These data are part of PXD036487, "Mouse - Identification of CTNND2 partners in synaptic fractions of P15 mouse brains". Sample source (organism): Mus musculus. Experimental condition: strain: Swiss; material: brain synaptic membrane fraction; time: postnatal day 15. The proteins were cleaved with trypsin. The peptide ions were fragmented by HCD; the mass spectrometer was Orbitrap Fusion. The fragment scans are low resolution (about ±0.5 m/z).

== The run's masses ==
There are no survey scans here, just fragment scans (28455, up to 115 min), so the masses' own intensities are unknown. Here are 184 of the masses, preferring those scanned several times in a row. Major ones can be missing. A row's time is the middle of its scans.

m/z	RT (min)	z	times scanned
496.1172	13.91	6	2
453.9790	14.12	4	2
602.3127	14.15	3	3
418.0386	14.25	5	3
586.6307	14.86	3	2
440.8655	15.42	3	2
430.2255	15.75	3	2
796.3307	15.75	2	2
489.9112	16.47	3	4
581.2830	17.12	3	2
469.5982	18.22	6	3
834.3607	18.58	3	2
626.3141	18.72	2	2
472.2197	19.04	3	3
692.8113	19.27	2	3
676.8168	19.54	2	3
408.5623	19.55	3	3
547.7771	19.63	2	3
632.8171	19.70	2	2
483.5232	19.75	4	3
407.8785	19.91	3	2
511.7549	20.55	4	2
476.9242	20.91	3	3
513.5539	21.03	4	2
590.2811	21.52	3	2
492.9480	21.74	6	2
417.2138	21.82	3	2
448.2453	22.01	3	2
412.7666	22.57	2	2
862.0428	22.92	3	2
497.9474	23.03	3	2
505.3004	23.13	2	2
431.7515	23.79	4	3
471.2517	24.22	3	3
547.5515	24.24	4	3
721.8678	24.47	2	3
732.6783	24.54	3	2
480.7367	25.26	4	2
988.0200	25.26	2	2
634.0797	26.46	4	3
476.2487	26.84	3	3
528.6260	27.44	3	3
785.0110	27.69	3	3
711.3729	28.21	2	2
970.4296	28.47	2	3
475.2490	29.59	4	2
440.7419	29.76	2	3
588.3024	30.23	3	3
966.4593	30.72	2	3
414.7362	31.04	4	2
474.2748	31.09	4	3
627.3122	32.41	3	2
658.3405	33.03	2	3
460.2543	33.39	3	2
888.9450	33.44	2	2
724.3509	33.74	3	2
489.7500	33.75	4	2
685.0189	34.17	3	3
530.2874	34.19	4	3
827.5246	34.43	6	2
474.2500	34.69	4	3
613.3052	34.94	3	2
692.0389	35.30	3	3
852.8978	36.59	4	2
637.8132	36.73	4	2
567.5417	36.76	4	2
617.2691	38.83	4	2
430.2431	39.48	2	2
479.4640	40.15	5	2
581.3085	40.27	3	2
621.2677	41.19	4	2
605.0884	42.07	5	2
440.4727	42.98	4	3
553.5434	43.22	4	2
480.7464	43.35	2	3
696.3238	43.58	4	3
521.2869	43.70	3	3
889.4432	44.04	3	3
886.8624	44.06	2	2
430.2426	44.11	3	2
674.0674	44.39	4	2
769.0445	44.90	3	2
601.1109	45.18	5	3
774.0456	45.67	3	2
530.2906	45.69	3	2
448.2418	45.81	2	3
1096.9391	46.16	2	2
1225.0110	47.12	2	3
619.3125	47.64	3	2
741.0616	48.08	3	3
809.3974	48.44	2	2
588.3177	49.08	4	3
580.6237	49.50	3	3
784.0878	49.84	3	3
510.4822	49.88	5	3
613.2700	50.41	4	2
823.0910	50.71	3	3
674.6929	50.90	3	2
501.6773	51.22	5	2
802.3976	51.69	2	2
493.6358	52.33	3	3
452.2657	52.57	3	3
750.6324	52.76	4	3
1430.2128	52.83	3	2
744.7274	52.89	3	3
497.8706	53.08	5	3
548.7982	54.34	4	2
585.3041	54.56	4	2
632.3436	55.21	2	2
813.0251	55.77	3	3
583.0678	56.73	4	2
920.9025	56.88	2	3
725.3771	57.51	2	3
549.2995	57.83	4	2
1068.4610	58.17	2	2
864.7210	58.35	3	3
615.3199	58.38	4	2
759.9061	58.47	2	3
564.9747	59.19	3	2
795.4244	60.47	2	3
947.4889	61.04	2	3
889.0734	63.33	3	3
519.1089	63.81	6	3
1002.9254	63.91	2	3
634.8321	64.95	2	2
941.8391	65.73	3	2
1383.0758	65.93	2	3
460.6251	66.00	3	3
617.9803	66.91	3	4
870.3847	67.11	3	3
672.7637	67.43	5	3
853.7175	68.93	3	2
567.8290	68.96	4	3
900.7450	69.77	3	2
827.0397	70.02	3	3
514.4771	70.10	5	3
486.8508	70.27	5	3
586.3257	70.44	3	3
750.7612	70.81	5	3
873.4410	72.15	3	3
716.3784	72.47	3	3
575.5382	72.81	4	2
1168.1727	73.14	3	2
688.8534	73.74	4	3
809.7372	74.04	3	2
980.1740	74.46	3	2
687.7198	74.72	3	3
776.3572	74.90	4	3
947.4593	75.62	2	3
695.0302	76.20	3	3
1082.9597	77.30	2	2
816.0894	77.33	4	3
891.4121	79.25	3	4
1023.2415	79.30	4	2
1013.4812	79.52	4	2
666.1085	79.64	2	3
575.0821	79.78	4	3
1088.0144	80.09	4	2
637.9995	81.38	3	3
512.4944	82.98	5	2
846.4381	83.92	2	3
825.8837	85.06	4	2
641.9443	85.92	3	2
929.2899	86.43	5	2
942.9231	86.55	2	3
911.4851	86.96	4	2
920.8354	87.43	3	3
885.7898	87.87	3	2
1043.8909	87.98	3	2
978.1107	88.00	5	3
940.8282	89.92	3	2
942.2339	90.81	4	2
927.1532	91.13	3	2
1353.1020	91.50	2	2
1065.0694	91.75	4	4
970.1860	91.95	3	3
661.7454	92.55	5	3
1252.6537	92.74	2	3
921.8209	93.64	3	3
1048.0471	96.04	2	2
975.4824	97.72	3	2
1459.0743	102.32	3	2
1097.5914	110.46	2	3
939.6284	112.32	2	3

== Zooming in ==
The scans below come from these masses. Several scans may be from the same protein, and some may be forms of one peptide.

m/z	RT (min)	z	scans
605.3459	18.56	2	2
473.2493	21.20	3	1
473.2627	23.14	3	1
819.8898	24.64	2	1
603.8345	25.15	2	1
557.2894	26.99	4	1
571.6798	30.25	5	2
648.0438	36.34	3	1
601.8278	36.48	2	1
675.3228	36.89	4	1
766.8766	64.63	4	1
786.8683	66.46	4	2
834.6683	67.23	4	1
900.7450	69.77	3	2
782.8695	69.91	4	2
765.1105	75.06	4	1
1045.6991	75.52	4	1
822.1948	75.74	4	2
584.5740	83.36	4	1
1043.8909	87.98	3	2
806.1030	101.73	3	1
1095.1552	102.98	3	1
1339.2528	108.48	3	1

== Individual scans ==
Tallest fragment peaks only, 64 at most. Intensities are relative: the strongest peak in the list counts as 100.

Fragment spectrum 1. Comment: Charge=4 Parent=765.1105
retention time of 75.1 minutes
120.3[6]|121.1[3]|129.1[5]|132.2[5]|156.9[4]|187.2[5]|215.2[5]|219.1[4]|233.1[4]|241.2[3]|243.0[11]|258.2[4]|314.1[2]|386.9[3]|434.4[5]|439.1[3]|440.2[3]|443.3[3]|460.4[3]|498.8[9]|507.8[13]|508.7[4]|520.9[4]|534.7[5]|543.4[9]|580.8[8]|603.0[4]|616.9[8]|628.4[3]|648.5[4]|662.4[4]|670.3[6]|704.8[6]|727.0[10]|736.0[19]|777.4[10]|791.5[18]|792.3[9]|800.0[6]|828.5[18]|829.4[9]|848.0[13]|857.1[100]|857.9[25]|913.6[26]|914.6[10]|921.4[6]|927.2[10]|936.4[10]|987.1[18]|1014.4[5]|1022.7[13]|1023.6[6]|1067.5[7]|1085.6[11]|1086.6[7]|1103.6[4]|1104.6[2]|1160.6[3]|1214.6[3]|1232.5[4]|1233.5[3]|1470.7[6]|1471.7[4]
Plausible peptides:
1. EQKAADELEAFLGGGAPGSRHPGGGDYEEL | firm
Protein: Rab-like protein 6 (Rabl6, Q5U3K5)
Fragment annotation:
m/z 120.3: imm(F)
m/z 132.2: y1
m/z 241.2: b2-NH3
m/z 243.0: y2-H2O
m/z 258.2: b2
m/z 386.9: b7²⁺
m/z 443.3: b8²⁺
m/z 498.8: b9-H2O²⁺
m/z 507.8: b9²⁺
m/z 543.4: b10²⁺
m/z 616.9: b11²⁺
m/z 736.0: y14²⁺
m/z 828.5: y17²⁺
m/z 848.0: y18-H2O²⁺
m/z 857.1: y18²⁺
m/z 913.6: y19²⁺
m/z 936.4: y9
m/z 987.1: y20²⁺
m/z 1014.4: b9
m/z 1022.7: y21²⁺
m/z 1067.5: b10-H2O
m/z 1085.6: b10
m/z 1086.6: b10 isotope
m/z 1214.6: b11-H2O
m/z 1232.5: b11
m/z 1233.5: b11 isotope
m/z 1470.7: y14
m/z 1471.7: y14 isotope

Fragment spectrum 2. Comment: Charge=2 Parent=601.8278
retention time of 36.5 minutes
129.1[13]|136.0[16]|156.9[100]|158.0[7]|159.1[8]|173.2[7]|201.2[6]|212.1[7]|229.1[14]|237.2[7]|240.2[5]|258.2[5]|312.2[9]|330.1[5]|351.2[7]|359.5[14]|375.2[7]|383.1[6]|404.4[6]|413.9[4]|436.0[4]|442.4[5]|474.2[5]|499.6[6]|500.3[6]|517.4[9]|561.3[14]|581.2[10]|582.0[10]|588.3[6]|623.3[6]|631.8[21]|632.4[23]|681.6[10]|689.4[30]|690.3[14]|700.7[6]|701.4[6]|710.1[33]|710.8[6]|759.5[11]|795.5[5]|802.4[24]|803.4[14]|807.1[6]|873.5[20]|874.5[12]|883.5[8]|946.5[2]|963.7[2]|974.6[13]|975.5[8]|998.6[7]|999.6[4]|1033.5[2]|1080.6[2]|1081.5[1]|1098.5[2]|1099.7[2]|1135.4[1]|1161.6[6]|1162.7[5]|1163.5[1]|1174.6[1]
Plausible peptides:
1. NNTALQSVSLR | firm
Protein: Rho guanine nucleotide exchange factor 2 (Arhgef2, Q60875)
Fragment annotation:
m/z 156.9: y1-H2O
m/z 201.2: a2
m/z 212.1: b2-NH3
m/z 229.1: b2
m/z 312.2: b3-H2O
m/z 330.1: b3
m/z 375.2: y3
m/z 383.1: b4-H2O
m/z 474.2: y4
m/z 561.3: y5
m/z 689.4: y6
m/z 690.3: y6 isotope
m/z 701.4: a7
m/z 802.4: y7
m/z 803.4: y7 isotope
m/z 873.5: y8
m/z 874.5: y8 isotope
m/z 974.6: y9
m/z 975.5: y9 isotope

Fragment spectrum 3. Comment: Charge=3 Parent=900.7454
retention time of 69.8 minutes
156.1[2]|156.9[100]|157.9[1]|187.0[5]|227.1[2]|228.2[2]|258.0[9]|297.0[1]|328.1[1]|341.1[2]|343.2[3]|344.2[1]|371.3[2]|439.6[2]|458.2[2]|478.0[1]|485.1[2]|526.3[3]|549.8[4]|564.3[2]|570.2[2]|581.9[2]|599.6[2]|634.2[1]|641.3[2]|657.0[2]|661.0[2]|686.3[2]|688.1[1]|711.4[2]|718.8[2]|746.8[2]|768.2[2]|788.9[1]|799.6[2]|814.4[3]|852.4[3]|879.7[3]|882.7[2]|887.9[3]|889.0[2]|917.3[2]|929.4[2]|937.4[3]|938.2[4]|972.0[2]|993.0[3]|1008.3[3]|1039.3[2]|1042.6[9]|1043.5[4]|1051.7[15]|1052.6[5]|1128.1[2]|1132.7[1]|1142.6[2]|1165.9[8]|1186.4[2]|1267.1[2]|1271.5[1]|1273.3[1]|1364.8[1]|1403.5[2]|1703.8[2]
Plausible peptides:
1. GEALGGNPMVAGFQDDVDIEDQTHGK | firm
Protein: Rab-like protein 6 (Rabl6, Q5U3K5)
Fragment annotation:
m/z 187.0: b2
m/z 258.0: b3
m/z 549.8: y14³⁺
m/z 814.4: y7
m/z 852.4: y15²⁺
m/z 937.4: y17²⁺
m/z 1008.3: b20²⁺
m/z 1042.6: y9
m/z 1043.5: y9 isotope
m/z 1051.7: y19²⁺
m/z 1165.9: y22²⁺

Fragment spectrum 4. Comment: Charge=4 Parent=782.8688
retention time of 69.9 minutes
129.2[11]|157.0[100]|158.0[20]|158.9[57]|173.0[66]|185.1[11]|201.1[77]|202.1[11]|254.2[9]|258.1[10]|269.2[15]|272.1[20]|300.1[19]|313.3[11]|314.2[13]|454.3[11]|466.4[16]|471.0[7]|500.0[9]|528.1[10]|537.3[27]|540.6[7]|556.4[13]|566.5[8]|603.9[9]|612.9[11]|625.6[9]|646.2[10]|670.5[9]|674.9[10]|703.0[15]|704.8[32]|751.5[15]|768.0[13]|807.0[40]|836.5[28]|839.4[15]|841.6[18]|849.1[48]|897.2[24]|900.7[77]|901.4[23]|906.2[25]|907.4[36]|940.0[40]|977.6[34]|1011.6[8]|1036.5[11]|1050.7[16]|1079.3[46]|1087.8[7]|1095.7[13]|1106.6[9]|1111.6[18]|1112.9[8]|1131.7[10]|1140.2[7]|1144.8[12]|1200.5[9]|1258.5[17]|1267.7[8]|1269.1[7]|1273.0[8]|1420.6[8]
Plausible peptides:
1. SLLPSDPMPSKNIS[+79.9663]LSSEEEAEGLAGHPR | speculative
2. SLLPSDPMPSKNISLS[+79.9663]SEEEAEGLAGHPR | speculative
3. SLLPSDPMPSKNISLSS[+79.9663]EEEAEGLAGHPR | speculative
4. SLLPSDPMPS[+79.9663]KNISLSSEEEAEGLAGHPR | speculative
The fragments leave the site open.
Protein: Rab-like protein 6 (Rabl6, Q5U3K5)
Fragment annotation (first sequence):
m/z 173.0: a2
m/z 201.1: b2
m/z 254.2: y2-H2O
m/z 269.2: y5²⁺
m/z 272.1: y2
m/z 314.2: b3
m/z 454.3: y9²⁺
m/z 466.4: y4
m/z 528.1: y15³⁺
m/z 537.3: y5
m/z 807.0: y22³⁺ or y23-H3PO4³⁺
m/z 836.5: y8
m/z 907.4: y9
m/z 1036.5: y10
m/z 1111.6: b20²⁺
m/z 1144.8: y21²⁺
m/z 1258.5: y23²⁺
m/z 1267.7: b12

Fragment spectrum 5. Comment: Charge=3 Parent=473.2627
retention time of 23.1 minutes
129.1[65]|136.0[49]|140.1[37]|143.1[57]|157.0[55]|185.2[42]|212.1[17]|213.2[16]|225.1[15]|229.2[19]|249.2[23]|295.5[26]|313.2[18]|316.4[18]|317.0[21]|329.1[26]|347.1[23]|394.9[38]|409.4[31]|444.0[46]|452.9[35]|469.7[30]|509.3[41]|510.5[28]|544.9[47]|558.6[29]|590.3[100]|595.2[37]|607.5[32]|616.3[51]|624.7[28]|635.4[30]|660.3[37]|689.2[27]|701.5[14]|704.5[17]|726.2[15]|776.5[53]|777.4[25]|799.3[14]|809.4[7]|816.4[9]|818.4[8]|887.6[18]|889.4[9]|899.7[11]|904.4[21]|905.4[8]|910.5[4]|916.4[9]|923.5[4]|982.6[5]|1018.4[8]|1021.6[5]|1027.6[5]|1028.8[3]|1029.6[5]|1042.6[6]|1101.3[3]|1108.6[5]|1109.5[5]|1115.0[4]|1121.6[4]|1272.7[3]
Relative to scan 2, the neutral mass is about 215.13 Da heavier. Recurring here: that scan's b2. Shifted by that mass: that scan's y3 to 590.3 (y5 here), y4 to 689.2 (y6 here), y5 to 776.5 (y7 here), y6 to 904.4 (y8 here).
Plausible peptides:
1. NNTALQSVSLRSK | firm
Protein: Rho guanine nucleotide exchange factor 2 (Arhgef2, Q60875)
Fragment annotation:
m/z 129.1: y1-H2O
m/z 212.1: b2-NH3
m/z 229.2: b2
m/z 452.9: y8²⁺
m/z 509.3: y9²⁺
m/z 544.9: y10²⁺
m/z 590.3: y5
m/z 595.2: y11²⁺
m/z 689.2: y6
m/z 776.5: y7
m/z 777.4: y7 isotope
m/z 904.4: y8
m/z 905.4: y8 isotope

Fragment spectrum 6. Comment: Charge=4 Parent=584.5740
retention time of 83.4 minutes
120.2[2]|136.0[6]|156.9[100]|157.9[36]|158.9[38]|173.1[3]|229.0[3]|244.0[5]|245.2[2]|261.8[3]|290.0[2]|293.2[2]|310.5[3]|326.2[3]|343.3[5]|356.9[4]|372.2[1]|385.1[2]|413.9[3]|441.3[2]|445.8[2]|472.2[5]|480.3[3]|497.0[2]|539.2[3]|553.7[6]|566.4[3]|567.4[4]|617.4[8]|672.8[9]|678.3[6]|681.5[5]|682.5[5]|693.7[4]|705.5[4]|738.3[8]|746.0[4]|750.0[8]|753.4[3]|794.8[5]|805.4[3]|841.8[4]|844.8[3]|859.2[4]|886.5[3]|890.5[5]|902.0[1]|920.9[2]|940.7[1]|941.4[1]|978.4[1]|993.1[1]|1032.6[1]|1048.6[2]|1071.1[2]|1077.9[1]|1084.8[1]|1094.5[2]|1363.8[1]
Plausible peptides:
1. QDVIYELIQTELHHVRTLK | firm
Protein: Rho guanine nucleotide exchange factor 2 (Arhgef2, Q60875)
Fragment annotation:
m/z 136.0: imm(Y)
m/z 244.0: b2
m/z 326.2: b3-NH3
m/z 445.8: y7²⁺
m/z 617.4: y10²⁺
m/z 672.8: y11-H2O²⁺ or y11-NH3²⁺
m/z 681.5: y11²⁺
m/z 738.3: y12²⁺
m/z 753.4: y6
m/z 794.8: y13²⁺
m/z 859.2: y14²⁺
m/z 890.5: y7

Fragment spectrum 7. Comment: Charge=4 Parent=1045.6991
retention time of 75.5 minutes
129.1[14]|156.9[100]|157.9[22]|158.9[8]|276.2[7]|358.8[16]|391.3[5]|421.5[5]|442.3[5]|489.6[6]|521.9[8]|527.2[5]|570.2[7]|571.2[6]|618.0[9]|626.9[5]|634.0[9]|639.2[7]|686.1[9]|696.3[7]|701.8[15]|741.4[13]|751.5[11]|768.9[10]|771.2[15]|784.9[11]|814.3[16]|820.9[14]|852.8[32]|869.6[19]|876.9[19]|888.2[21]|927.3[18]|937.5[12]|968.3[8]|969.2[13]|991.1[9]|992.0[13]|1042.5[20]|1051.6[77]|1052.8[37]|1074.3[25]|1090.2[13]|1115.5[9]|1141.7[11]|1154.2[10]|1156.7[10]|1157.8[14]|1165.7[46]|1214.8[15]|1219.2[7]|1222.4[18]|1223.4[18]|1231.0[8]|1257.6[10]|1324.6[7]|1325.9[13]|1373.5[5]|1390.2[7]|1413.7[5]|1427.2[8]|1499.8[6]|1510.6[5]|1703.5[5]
Relative to scan 3, the neutral mass is about 1479.55 Da heavier. Recurring here: that scan's y7, y9, y15²⁺, y17²⁺, y19²⁺ and y22²⁺.
Plausible peptides:
1. VGAKGPQQDSDS[+79.9663]DDGEALGGNPMVAGFQDDVDIEDQTHGK | tentative
2. VGAKGPQQDS[+79.9663]DSDDGEALGGNPMVAGFQDDVDIEDQTHGK | speculative
The fragments leave the site open.
Protein: Rab-like protein 6 (Rabl6, Q5U3K5)
Fragment annotation (first sequence):
m/z 129.1: a2 or y1-H2O
m/z 156.9: b2
m/z 442.3: y4
m/z 521.9: y9²⁺
m/z 570.2: y5
m/z 686.1: y12²⁺
m/z 784.9: b16-H3PO4²⁺
m/z 814.3: y7
m/z 852.8: y15²⁺
m/z 869.6: b17²⁺
m/z 876.9: b18-H3PO4²⁺
m/z 888.2: y16²⁺
m/z 927.3: y8
m/z 937.5: y17²⁺
m/z 968.3: b10
m/z 991.1: b21-H3PO4²⁺
m/z 1042.5: y9
m/z 1051.6: y19²⁺
m/z 1154.2: b23²⁺
m/z 1156.7: y22-H2O²⁺
m/z 1165.7: y22²⁺
m/z 1222.4: y23²⁺ or a12
m/z 1257.6: y24²⁺
m/z 1413.7: b29-H3PO4²⁺
m/z 1703.5: y15

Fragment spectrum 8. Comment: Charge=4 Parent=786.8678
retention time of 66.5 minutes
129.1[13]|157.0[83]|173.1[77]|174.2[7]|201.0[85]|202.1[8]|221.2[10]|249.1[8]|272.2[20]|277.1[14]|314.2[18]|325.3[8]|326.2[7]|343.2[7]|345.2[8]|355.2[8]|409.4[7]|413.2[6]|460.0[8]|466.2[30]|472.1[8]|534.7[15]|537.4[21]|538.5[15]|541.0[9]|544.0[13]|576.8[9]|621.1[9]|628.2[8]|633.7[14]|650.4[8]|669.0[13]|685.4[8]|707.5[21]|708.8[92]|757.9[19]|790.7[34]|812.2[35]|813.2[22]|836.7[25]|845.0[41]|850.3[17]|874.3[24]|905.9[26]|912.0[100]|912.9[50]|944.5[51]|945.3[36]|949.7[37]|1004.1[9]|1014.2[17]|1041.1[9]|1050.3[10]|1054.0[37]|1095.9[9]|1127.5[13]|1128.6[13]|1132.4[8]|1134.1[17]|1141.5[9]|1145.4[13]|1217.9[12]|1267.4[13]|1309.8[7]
Plausible peptides:
1. SLLPSDPM[+15.9949]PSKNIS[+79.9663]LSSEEEAEGLAGHPR | speculative
2. SLLPSDPM[+15.9949]PSKNISLS[+79.9663]SEEEAEGLAGHPR | speculative
3. SLLPSDPM[+15.9949]PSKNISLSS[+79.9663]EEEAEGLAGHPR | speculative
4. SLLPSDPM[+15.9949]PS[+79.9663]KNISLSSEEEAEGLAGHPR | speculative
The fragments leave the site open.
Protein: Rab-like protein 6 (Rabl6, Q5U3K5)
Fragment annotation (first sequence):
m/z 173.1: a2
m/z 201.0: b2
m/z 272.2: y2
m/z 314.2: b3
m/z 409.4: y3
m/z 466.2: y4
m/z 537.4: y5
m/z 650.4: y6
m/z 707.5: y7
m/z 845.0: y23³⁺
m/z 912.0: y25³⁺ or y26-H3PO4³⁺
m/z 944.5: y26³⁺
m/z 1095.9: y20²⁺ or y21-H3PO4²⁺
m/z 1217.9: y23-H3PO4²⁺ or y22²⁺

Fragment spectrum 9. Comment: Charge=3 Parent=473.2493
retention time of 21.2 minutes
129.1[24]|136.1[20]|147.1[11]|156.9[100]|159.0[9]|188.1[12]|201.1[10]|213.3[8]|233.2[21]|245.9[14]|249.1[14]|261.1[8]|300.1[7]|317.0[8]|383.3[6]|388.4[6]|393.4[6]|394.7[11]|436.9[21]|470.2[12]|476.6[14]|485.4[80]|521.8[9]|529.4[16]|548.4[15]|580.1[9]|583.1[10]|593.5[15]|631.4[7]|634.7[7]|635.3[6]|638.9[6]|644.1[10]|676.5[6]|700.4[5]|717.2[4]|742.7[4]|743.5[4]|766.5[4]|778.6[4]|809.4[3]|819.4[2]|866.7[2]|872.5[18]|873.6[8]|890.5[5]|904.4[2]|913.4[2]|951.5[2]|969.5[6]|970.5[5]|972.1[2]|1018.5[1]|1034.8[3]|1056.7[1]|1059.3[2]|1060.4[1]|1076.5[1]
Plausible peptides:
1. METSPPVKGSLSGK | firm
Protein: Versican core protein (Vcan, Q62059)
Fragment annotation:
m/z 129.1: y1-H2O
m/z 147.1: y1
m/z 233.2: a2
m/z 261.1: b2
m/z 388.4: y8²⁺
m/z 436.9: y9²⁺
m/z 476.6: y10-H2O²⁺
m/z 485.4: y10²⁺
m/z 548.4: y6
m/z 644.1: y13²⁺
m/z 676.5: y7
m/z 872.5: y9
m/z 873.6: y9 isotope
m/z 951.5: y10-H2O
m/z 969.5: y10
m/z 1056.7: y11

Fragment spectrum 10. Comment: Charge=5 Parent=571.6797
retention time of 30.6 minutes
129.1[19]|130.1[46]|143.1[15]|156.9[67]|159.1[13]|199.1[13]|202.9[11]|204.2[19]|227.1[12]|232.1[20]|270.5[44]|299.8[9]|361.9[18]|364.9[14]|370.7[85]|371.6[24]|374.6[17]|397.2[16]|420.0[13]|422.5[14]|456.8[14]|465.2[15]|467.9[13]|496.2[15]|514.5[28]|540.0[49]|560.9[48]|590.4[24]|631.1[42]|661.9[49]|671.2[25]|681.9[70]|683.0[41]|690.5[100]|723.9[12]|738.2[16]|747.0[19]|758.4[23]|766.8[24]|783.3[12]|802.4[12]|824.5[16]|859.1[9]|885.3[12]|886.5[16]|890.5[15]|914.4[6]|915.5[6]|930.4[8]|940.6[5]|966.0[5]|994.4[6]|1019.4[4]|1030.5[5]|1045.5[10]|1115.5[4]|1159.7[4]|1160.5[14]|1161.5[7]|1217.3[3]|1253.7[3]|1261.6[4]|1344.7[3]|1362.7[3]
Plausible peptides:
1. RAPTRGTPPWSDGLTTDDSERPQEGK | firm
Protein: Rab-like protein 6 (Rabl6, Q5U3K5)
Fragment annotation:
m/z 129.1: a1 or y1-H2O
m/z 130.1: y1-NH3
m/z 159.1: imm(W)
m/z 204.2: y2
m/z 370.7: b7²⁺
m/z 422.5: y7²⁺
m/z 467.9: b9²⁺
m/z 560.9: b10²⁺
m/z 661.9: b12²⁺
m/z 690.5: b13²⁺
m/z 738.2: y13²⁺ or b14-H2O²⁺
m/z 747.0: b14²⁺
m/z 766.8: y14²⁺ or b21³⁺
m/z 824.5: y15²⁺
m/z 859.1: y16-H2O²⁺
m/z 930.4: y8
m/z 1045.5: y9
m/z 1160.5: y10
m/z 1161.5: y10 isotope
m/z 1344.7: y12-H2O

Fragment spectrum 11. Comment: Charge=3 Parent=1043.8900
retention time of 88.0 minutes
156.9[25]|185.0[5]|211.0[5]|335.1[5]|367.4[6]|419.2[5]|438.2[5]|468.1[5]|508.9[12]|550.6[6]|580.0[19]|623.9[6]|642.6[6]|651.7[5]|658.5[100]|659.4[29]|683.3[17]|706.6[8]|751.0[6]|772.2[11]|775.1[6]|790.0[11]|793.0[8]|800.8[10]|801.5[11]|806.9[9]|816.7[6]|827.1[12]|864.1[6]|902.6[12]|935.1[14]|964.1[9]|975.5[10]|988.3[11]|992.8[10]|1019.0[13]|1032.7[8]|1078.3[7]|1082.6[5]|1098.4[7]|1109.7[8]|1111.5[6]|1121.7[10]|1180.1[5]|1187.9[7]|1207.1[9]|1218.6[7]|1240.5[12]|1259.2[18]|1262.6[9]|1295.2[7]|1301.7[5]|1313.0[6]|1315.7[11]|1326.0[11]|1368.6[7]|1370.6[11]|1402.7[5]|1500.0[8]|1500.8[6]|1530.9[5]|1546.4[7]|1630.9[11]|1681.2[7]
Plausible peptides:
1. SIISRLFGTSPAAEVTPSPPEPAPALEAPAR | good
Protein: Rab-like protein 6 (Rabl6, Q5U3K5)
Fragment annotation:
m/z 658.5: y13²⁺
m/z 800.8: y16²⁺
m/z 806.9: b16-H2O²⁺
m/z 975.5: b9 or y10-NH3
m/z 992.8: y10
m/z 1078.3: y22²⁺
m/z 1121.7: y11
m/z 1218.6: y12
m/z 1301.7: b13
m/z 1315.7: y13
m/z 1402.7: y14
m/z 1630.9: b16

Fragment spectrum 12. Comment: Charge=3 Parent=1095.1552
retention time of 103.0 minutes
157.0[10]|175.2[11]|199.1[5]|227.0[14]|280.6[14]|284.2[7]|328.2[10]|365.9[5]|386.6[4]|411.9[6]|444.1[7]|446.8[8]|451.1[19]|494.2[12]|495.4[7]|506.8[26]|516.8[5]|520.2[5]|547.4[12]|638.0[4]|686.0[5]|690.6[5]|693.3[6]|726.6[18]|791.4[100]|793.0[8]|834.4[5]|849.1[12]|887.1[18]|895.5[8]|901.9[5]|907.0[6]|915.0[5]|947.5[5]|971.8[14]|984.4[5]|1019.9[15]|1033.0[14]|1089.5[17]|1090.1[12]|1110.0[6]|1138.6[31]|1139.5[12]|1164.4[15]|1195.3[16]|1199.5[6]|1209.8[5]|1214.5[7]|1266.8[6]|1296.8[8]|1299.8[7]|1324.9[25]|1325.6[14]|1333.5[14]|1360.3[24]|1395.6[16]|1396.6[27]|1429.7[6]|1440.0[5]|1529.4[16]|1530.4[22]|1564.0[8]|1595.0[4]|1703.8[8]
Plausible peptides:
1. PEGPIAAQMLSFVMDDPDFESDESDTQRR | good
Protein: Rab-like protein 6 (Rabl6, Q5U3K5)
Fragment annotation:
m/z 157.0: y1-H2O
m/z 175.2: y1
m/z 199.1: a2
m/z 227.0: b2
m/z 280.6: y4²⁺
m/z 284.2: b3
m/z 494.2: b5
m/z 547.4: b6-H2O or y9²⁺
m/z 791.4: y13²⁺
m/z 849.1: y14²⁺
m/z 895.5: b9
m/z 971.8: y16²⁺
m/z 1019.9: y27³⁺
m/z 1089.5: precursor-H2O³⁺
m/z 1138.6: y19²⁺
m/z 1195.3: y20²⁺
m/z 1324.9: y22²⁺
m/z 1360.3: y23²⁺
m/z 1395.6: y24²⁺
m/z 1529.4: y27²⁺

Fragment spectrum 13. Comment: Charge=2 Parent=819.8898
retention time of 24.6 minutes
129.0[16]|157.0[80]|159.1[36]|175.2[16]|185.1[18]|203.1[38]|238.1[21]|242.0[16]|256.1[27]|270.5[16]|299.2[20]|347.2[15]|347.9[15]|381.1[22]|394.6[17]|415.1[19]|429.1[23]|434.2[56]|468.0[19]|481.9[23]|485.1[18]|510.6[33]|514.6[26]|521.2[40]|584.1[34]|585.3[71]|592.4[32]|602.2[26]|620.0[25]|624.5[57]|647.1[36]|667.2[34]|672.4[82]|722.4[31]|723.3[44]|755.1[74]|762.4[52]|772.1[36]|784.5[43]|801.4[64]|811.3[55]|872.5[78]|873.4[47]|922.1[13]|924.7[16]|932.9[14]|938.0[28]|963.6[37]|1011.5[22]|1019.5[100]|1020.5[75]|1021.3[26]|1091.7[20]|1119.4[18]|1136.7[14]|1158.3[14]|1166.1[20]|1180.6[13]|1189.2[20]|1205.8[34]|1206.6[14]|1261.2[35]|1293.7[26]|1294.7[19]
Plausible peptides:
1. DSGSSSVFAESPGGKAR | firm
Protein: SRC kinase signaling inhibitor 1 (Srcin1, Q9QWI6)
Fragment annotation:
m/z 157.0: y1-H2O
m/z 175.2: y1
m/z 185.1: b2-H2O
m/z 203.1: b2
m/z 242.0: b3-H2O
m/z 347.2: b4
m/z 434.2: b5
m/z 510.6: y10²⁺
m/z 521.2: b6
m/z 585.3: y6
m/z 602.2: b7-H2O
m/z 647.1: y13²⁺
m/z 672.4: y7
m/z 762.4: y16²⁺
m/z 801.4: y8
m/z 872.5: y9
m/z 873.4: y9 isotope
m/z 1019.5: y10
m/z 1020.5: y10 isotope
m/z 1180.6: a13
m/z 1205.8: y12
m/z 1206.6: y12 isotope

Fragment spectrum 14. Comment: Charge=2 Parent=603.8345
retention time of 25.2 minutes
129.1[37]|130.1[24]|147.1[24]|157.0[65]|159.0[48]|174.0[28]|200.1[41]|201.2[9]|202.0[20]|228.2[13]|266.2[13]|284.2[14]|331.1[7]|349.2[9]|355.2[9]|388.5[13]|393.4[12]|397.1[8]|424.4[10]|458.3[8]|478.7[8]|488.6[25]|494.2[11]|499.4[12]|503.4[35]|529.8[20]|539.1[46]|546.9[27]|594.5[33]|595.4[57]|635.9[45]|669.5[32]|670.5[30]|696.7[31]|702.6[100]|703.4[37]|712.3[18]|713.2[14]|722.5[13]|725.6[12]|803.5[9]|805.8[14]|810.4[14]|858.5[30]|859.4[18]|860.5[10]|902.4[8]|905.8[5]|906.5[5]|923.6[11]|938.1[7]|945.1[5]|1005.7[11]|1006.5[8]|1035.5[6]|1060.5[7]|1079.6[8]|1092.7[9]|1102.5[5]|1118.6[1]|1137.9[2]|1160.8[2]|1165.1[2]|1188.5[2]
Plausible peptides:
1. NSFGLKYLHK | firm
Protein: Rab-like protein 6 (Rabl6, Q5U3K5)
Fragment annotation:
m/z 129.1: y1-H2O
m/z 147.1: y1
m/z 174.0: a2
m/z 202.0: b2
m/z 266.2: y2-H2O
m/z 284.2: y2
m/z 331.1: b3-H2O
m/z 349.2: b3
m/z 397.1: y3
m/z 503.4: y8²⁺
m/z 546.9: y9²⁺
m/z 594.5: precursor-H2O²⁺
m/z 810.4: b7
m/z 858.5: y7
m/z 859.4: y7 isotope
m/z 906.5: b8-NH3
m/z 923.6: b8
m/z 1005.7: y8
m/z 1006.5: y8 isotope
m/z 1060.5: b9
m/z 1092.7: y9

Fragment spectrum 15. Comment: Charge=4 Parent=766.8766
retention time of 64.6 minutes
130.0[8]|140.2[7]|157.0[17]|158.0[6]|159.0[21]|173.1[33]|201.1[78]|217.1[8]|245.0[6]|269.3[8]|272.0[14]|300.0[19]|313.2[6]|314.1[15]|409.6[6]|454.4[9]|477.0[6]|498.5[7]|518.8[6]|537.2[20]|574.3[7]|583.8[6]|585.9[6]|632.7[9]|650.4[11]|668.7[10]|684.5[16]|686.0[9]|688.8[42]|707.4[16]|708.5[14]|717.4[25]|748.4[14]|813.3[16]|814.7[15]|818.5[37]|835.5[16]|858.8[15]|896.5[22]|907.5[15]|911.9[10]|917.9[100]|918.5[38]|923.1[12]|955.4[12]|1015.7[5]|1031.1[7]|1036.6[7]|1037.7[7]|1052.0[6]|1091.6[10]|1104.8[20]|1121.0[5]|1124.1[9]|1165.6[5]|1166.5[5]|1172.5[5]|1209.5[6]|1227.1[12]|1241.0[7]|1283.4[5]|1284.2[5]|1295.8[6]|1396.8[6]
Plausible peptides:
1. SLLPSDPM[+15.9949]PSKNISLSSEEEAEGLAGHPR | firm
Protein: Rab-like protein 6 (Rabl6, Q5U3K5)
Fragment annotation:
m/z 157.0: y1-H2O
m/z 173.1: a2
m/z 201.1: b2
m/z 269.3: y5²⁺
m/z 272.0: y2
m/z 314.1: b3
m/z 454.4: y9²⁺
m/z 518.8: y10²⁺
m/z 537.2: y5
m/z 632.7: y18³⁺
m/z 650.4: y6
m/z 707.4: y7
m/z 818.5: y23³⁺ or y8-H2O
m/z 907.5: y9
m/z 917.9: y26³⁺
m/z 955.4: y27³⁺
m/z 1036.6: y10
m/z 1104.8: y21²⁺
m/z 1165.6: y11
m/z 1227.1: y23²⁺
m/z 1284.2: y24²⁺
m/z 1396.8: b13

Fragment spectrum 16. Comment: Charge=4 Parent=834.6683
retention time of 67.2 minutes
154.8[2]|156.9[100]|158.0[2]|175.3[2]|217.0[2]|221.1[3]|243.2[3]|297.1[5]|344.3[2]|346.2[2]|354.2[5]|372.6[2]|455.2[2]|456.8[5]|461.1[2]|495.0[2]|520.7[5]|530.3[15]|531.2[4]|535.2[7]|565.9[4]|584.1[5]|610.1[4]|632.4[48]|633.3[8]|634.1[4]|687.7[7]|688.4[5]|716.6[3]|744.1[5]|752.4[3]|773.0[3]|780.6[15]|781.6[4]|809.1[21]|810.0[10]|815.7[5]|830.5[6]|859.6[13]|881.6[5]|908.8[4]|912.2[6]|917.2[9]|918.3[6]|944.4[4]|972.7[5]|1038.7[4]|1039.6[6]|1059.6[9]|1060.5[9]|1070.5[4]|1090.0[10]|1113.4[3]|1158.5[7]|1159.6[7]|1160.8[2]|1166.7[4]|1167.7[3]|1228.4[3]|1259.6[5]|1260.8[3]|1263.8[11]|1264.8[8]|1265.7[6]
Plausible peptides:
1. FPVREDLSDVTDEDTGPAQPPPPSKLPGAFR | firm
Protein: Rab-like protein 6 (Rabl6, Q5U3K5)
Fragment annotation:
m/z 156.9: y1-H2O
m/z 175.3: y1
m/z 344.3: b3
m/z 530.3: b9²⁺ or y5-NH3
m/z 584.1: y11²⁺
m/z 632.4: y12²⁺
m/z 752.4: b13²⁺
m/z 780.6: y15²⁺
m/z 809.1: y16²⁺
m/z 859.6: y17²⁺
m/z 917.2: y18²⁺
m/z 944.4: b8
m/z 1059.6: b9
m/z 1090.0: y21²⁺
m/z 1158.5: b10
m/z 1166.7: y11
m/z 1167.7: y11 isotope
m/z 1259.6: b11
m/z 1260.8: b11 isotope
m/z 1263.8: y12
m/z 1264.8: y12 isotope

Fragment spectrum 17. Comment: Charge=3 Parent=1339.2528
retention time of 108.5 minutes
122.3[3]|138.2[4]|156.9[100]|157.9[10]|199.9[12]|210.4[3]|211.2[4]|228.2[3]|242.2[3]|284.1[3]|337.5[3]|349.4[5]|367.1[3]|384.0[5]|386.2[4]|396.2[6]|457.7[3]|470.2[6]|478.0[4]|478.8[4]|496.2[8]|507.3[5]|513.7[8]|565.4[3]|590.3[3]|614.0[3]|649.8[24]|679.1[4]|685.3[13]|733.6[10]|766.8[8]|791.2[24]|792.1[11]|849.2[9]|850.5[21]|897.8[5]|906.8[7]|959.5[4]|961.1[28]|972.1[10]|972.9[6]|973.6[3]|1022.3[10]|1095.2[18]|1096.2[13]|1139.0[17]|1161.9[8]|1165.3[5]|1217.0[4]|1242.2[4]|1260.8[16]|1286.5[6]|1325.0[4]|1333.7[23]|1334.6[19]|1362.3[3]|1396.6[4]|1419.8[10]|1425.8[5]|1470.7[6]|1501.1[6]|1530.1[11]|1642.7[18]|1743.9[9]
Against scan 12, this peptide measures about 732.29 Da heavier. The peaks in common include scan 12's y14²⁺ and y16²⁺. Moved by the same mass: that scan's b2 to 959.5 (b9 here).
Plausible peptides:
1. QVSSESDPEGPIAAQMLSFVMDDPDFESDESDTQRR | good
Protein: Rab-like protein 6 (Rabl6, Q5U3K5)
Fragment annotation:
m/z 156.9: y1-H2O
m/z 199.9: a2
m/z 211.2: b2-NH3
m/z 228.2: b2
m/z 590.3: a6
m/z 685.3: y11²⁺ or b14²⁺
m/z 791.2: y20-H2O³⁺ or y13²⁺
m/z 849.2: y14²⁺
m/z 959.5: b9
m/z 972.1: y16²⁺
m/z 1095.2: y18²⁺ or y29³⁺
m/z 1260.8: y21²⁺
m/z 1642.7: y29²⁺

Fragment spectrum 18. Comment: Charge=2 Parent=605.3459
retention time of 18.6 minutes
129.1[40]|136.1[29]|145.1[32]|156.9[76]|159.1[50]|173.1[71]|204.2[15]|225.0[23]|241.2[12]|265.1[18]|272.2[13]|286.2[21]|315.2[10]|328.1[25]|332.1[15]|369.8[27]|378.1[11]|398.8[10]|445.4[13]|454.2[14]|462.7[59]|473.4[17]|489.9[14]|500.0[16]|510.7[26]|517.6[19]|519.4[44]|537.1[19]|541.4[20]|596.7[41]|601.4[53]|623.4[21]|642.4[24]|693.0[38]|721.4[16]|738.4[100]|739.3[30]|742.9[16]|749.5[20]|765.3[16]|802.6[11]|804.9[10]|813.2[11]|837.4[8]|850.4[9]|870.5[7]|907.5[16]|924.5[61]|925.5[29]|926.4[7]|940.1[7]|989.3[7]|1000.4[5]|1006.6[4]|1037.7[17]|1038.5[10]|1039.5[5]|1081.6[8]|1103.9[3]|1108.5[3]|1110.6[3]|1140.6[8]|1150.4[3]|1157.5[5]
Plausible peptides:
1. TALWHRLQGK | firm
Protein: Rab-like protein 6 (Rabl6, Q5U3K5)
Fragment annotation:
m/z 129.1: y1-H2O
m/z 145.1: a2
m/z 159.1: imm(W)
m/z 173.1: b2
m/z 204.2: y2
m/z 286.2: b3
m/z 315.2: y3-NH3
m/z 332.1: y3
m/z 369.8: y6²⁺
m/z 454.2: b4-H2O
m/z 462.7: y7²⁺
m/z 519.4: y8²⁺
m/z 596.7: precursor-H2O²⁺
m/z 601.4: y5
m/z 721.4: y6-NH3
m/z 738.4: y6
m/z 739.3: y6 isotope
m/z 765.3: b6
m/z 907.5: y7-NH3
m/z 924.5: y7
m/z 925.5: y7 isotope
m/z 1006.6: b8
m/z 1037.7: y8

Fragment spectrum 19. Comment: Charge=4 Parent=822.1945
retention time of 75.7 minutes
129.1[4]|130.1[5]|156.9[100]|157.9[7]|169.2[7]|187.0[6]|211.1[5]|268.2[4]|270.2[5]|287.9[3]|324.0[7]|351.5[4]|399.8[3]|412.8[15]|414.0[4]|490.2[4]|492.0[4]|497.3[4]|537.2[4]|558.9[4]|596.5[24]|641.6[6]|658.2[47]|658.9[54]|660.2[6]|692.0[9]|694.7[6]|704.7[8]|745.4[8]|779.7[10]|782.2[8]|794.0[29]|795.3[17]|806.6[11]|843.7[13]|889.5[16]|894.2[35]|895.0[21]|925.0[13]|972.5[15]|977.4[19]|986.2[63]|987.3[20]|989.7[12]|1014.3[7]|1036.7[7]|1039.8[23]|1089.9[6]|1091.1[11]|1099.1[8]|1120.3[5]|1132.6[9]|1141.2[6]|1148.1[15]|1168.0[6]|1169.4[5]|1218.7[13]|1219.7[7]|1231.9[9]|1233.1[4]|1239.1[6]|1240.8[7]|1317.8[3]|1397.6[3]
Plausible peptides:
1. RSIISRLFGTSPAAEVTPSPPEPAPALEAPAR | good
Protein: Rab-like protein 6 (Rabl6, Q5U3K5)
Fragment annotation:
m/z 129.1: a1
m/z 156.9: y1-H2O
m/z 412.8: y8²⁺
m/z 596.5: b17³⁺
m/z 794.0: b15²⁺
m/z 806.6: y8-H2O
m/z 843.7: b16²⁺
m/z 894.2: b17²⁺
m/z 986.2: y20²⁺ or b19²⁺
m/z 1148.1: b22²⁺ or y24-H2O²⁺
m/z 1218.7: y12 or b11
m/z 1231.9: b24²⁺

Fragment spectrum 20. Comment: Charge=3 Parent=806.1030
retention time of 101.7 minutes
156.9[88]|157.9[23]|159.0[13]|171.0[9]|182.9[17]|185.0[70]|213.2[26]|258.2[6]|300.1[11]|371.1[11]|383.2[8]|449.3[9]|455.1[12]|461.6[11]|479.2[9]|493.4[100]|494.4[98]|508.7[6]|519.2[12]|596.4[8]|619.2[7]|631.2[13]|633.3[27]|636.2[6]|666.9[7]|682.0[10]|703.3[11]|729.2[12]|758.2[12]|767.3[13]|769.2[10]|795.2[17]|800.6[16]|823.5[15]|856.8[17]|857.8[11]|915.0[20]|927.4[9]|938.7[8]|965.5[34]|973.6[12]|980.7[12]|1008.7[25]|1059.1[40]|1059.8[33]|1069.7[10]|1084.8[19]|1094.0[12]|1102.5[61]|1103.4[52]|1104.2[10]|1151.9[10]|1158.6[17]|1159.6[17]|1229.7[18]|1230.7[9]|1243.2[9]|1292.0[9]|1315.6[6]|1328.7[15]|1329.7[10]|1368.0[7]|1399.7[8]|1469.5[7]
Plausible peptides:
1. VLSTSTDLEAAVADALLLGDARSK | firm
Protein: a variant or close relative of CLIP-associating protein 1 (Clasp1, Q80TV8)
Fragment annotation:
m/z 185.0: a2
m/z 213.2: b2
m/z 300.1: b3
m/z 383.2: b4-H2O
m/z 633.3: y6
m/z 800.6: y16²⁺
m/z 856.8: y17²⁺
m/z 915.0: y18²⁺
m/z 965.5: y19²⁺
m/z 1008.7: y20²⁺
m/z 1059.1: y21²⁺
m/z 1102.5: y22²⁺
m/z 1158.6: y11
m/z 1229.7: y12
m/z 1230.7: y12 isotope
m/z 1328.7: y13
m/z 1329.7: y13 isotope
m/z 1399.7: y14

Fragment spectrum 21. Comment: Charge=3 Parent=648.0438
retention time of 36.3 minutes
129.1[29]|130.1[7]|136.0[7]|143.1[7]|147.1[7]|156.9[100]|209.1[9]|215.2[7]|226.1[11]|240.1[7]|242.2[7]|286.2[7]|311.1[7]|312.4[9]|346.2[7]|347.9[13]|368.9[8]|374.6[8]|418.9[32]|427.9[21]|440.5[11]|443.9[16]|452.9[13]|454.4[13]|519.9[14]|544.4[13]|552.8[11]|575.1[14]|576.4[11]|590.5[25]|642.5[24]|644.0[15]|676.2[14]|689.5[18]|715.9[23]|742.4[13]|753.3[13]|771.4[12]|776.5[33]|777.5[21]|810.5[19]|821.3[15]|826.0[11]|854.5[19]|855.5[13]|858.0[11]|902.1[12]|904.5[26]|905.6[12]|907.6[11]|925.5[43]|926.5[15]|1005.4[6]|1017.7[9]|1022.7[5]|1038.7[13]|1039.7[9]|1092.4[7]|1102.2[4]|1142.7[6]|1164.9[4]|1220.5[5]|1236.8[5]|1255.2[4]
Relative to scan 5, this peptide measures about 524.34 Da heavier. The peaks in common include that scan's y5, y6, y7, y8 and y8²⁺. Moved by the same mass: scan 5's b2 to 753.3 (b7 here).
Plausible peptides:
1. AALLRNNTALQSVSLRSK | firm
Protein: Rho guanine nucleotide exchange factor 2 (Arhgef2, Q60875)
Fragment annotation:
m/z 129.1: y1-H2O
m/z 143.1: b2
m/z 147.1: y1
m/z 418.9: b8-H2O²⁺ or b12³⁺
m/z 427.9: b8²⁺
m/z 452.9: y8²⁺
m/z 454.4: b9-H2O²⁺
m/z 519.9: b10²⁺
m/z 590.5: y5
m/z 689.5: y6
m/z 753.3: b7
m/z 776.5: y7
m/z 777.5: y7 isotope
m/z 854.5: b8
m/z 855.5: b8 isotope
m/z 904.5: y8
m/z 905.6: y8 isotope
m/z 907.6: b9-H2O
m/z 925.5: b9
m/z 926.5: b9 isotope
m/z 1017.7: y9
m/z 1038.7: b10
m/z 1039.7: b10 isotope

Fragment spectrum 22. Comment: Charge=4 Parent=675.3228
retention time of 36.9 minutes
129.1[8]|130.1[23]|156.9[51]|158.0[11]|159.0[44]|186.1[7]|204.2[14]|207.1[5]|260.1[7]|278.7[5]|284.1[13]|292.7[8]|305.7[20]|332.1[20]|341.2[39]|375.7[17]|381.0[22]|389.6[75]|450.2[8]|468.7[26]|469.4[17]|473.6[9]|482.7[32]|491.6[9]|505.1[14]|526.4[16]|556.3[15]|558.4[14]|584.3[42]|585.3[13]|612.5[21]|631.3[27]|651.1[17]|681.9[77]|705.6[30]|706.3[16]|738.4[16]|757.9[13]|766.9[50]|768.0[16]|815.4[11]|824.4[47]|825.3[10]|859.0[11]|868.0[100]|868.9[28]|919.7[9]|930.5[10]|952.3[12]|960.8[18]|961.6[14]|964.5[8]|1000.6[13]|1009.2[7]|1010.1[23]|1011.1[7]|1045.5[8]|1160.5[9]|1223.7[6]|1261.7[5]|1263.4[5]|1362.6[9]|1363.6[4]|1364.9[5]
Relative to scan 10, this peptide measures about 156.10 Da lighter. Recurring here: that scan's y2, y8, y9, y10 and y15²⁺. Moved by the same mass, divided by the ion's charge: that scan's b7²⁺ to 292.7 (b6²⁺ here), b9²⁺ to 389.6 (b8²⁺ here), b10²⁺ to 482.7 (b9²⁺ here), b13²⁺ to 612.5 (b12²⁺ here).
Plausible peptides:
1. APTRGTPPWSDGLTTDDSERPQEGK | firm
Protein: Rab-like protein 6 (Rabl6, Q5U3K5)
Fragment annotation:
m/z 129.1: y1-H2O
m/z 130.1: y1-NH3
m/z 159.0: imm(W)
m/z 186.1: y2-H2O
m/z 204.2: y2
m/z 292.7: b6²⁺
m/z 341.2: b7²⁺
m/z 389.6: b8²⁺
m/z 482.7: b9²⁺
m/z 526.4: b10²⁺
m/z 556.3: a6
m/z 558.4: y5
m/z 584.3: b6
m/z 585.3: b6 isotope
m/z 612.5: b12²⁺
m/z 631.3: y11²⁺
m/z 681.9: y12²⁺
m/z 738.4: y13²⁺
m/z 757.9: y14-H2O²⁺
m/z 766.9: y14²⁺
m/z 815.4: y15-H2O²⁺
m/z 824.4: y15²⁺
m/z 859.0: y16-H2O²⁺
m/z 868.0: y16²⁺
m/z 919.7: b18-H2O²⁺
m/z 930.5: y8
m/z 960.8: y17²⁺
m/z 964.5: b9
m/z 1000.6: y18-H2O²⁺
m/z 1045.5: y9
m/z 1160.5: y10
m/z 1223.7: b12
m/z 1261.7: y11
m/z 1362.6: y12
m/z 1363.6: y12 isotope

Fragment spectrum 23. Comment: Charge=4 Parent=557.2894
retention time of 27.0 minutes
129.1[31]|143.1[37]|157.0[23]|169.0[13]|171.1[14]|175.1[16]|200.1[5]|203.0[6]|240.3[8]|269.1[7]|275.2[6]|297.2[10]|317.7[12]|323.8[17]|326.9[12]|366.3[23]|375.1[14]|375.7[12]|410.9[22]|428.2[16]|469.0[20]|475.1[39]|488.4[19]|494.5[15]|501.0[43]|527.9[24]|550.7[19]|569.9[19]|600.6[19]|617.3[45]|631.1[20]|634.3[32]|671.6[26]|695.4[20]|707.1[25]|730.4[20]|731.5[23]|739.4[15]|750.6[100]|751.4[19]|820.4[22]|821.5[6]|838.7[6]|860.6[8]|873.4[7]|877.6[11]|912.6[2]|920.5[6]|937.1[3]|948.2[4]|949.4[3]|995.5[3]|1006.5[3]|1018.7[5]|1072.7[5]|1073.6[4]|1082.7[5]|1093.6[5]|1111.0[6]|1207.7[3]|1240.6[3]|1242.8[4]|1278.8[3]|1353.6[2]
Plausible peptides:
1. THRGLSPAQADSQFLENAKR | firm
Protein: Band 4.1-like protein 2 (Epb41l2, O70318)
Fragment annotation:
m/z 157.0: y1-H2O
m/z 175.1: y1
m/z 326.9: b6²⁺
m/z 375.1: b7²⁺
m/z 410.9: b8²⁺
m/z 475.1: b9²⁺
m/z 488.4: y4
m/z 617.3: y5
m/z 634.3: b6-H2O
m/z 730.4: y6
m/z 739.4: y13²⁺
m/z 820.4: b8
m/z 821.5: b8 isotope
m/z 860.6: y7-NH3
m/z 877.6: y7
m/z 920.5: a9
m/z 1207.7: y10
m/z 1278.8: y11

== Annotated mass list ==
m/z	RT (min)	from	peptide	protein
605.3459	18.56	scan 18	TALWHRLQGK	Rabl6
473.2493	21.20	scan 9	METSPPVKGSLSGK	Vcan
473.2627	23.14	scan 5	NNTALQSVSLRSK	Arhgef2
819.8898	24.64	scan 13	DSGSSSVFAESPGGKAR	Srcin1
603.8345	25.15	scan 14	NSFGLKYLHK	Rabl6
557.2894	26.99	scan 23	THRGLSPAQADSQFLENAKR	Epb41l2
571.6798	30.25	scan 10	RAPTRGTPPWSDGLTTDDSERPQEGK	Rabl6
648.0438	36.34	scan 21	AALLRNNTALQSVSLRSK	Arhgef2
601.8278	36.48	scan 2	NNTALQSVSLR	Arhgef2
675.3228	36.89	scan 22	APTRGTPPWSDGLTTDDSERPQEGK	Rabl6
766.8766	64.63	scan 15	SLLPSDPM[+15.9949]PSKNISLSSEEEAEGLAGHPR	Rabl6
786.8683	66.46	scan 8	SLLPSDPM[+15.9949]PSKNIS[+79.9663]LSSEEEAEGLAGHPR (site uncertain)	Rabl6
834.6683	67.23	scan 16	FPVREDLSDVTDEDTGPAQPPPPSKLPGAFR	Rabl6
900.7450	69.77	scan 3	GEALGGNPMVAGFQDDVDIEDQTHGK	Rabl6
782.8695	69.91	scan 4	SLLPSDPMPSKNIS[+79.9663]LSSEEEAEGLAGHPR (site uncertain)	Rabl6
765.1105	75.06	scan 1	EQKAADELEAFLGGGAPGSRHPGGGDYEEL	Rabl6
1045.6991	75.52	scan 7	VGAKGPQQDSDS[+79.9663]DDGEALGGNPMVAGFQDDVDIEDQTHGK (site uncertain)	Rabl6
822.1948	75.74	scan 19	RSIISRLFGTSPAAEVTPSPPEPAPALEAPAR	Rabl6
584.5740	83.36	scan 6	QDVIYELIQTELHHVRTLK	Arhgef2
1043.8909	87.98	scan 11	SIISRLFGTSPAAEVTPSPPEPAPALEAPAR	Rabl6
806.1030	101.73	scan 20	VLSTSTDLEAAVADALLLGDARSK	a variant or close relative of Clasp1
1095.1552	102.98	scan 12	PEGPIAAQMLSFVMDDPDFESDESDTQRR	Rabl6
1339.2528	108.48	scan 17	QVSSESDPEGPIAAQMLSFVMDDPDFESDESDTQRR	Rabl6

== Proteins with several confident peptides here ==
- Scans 1, 3, 4, 7, 8, 10, 11, 12, 14, 15, 16, 17, 18, 19 and 22: 13 peptides of Rab-like protein 6 (Rabl6, Q5U3K5). These scans cover residues 57-66, 216-225, 367-398, 427-495, 520-545, 548-583, 587-617 and 696-725 of its 725 residues.
- Scans 2, 5, 6 and 21: 4 peptides of Rho guanine nucleotide exchange factor 2 (Arhgef2, Q60875). These scans cover residues 96-113 and 238-256 of its 985 residues.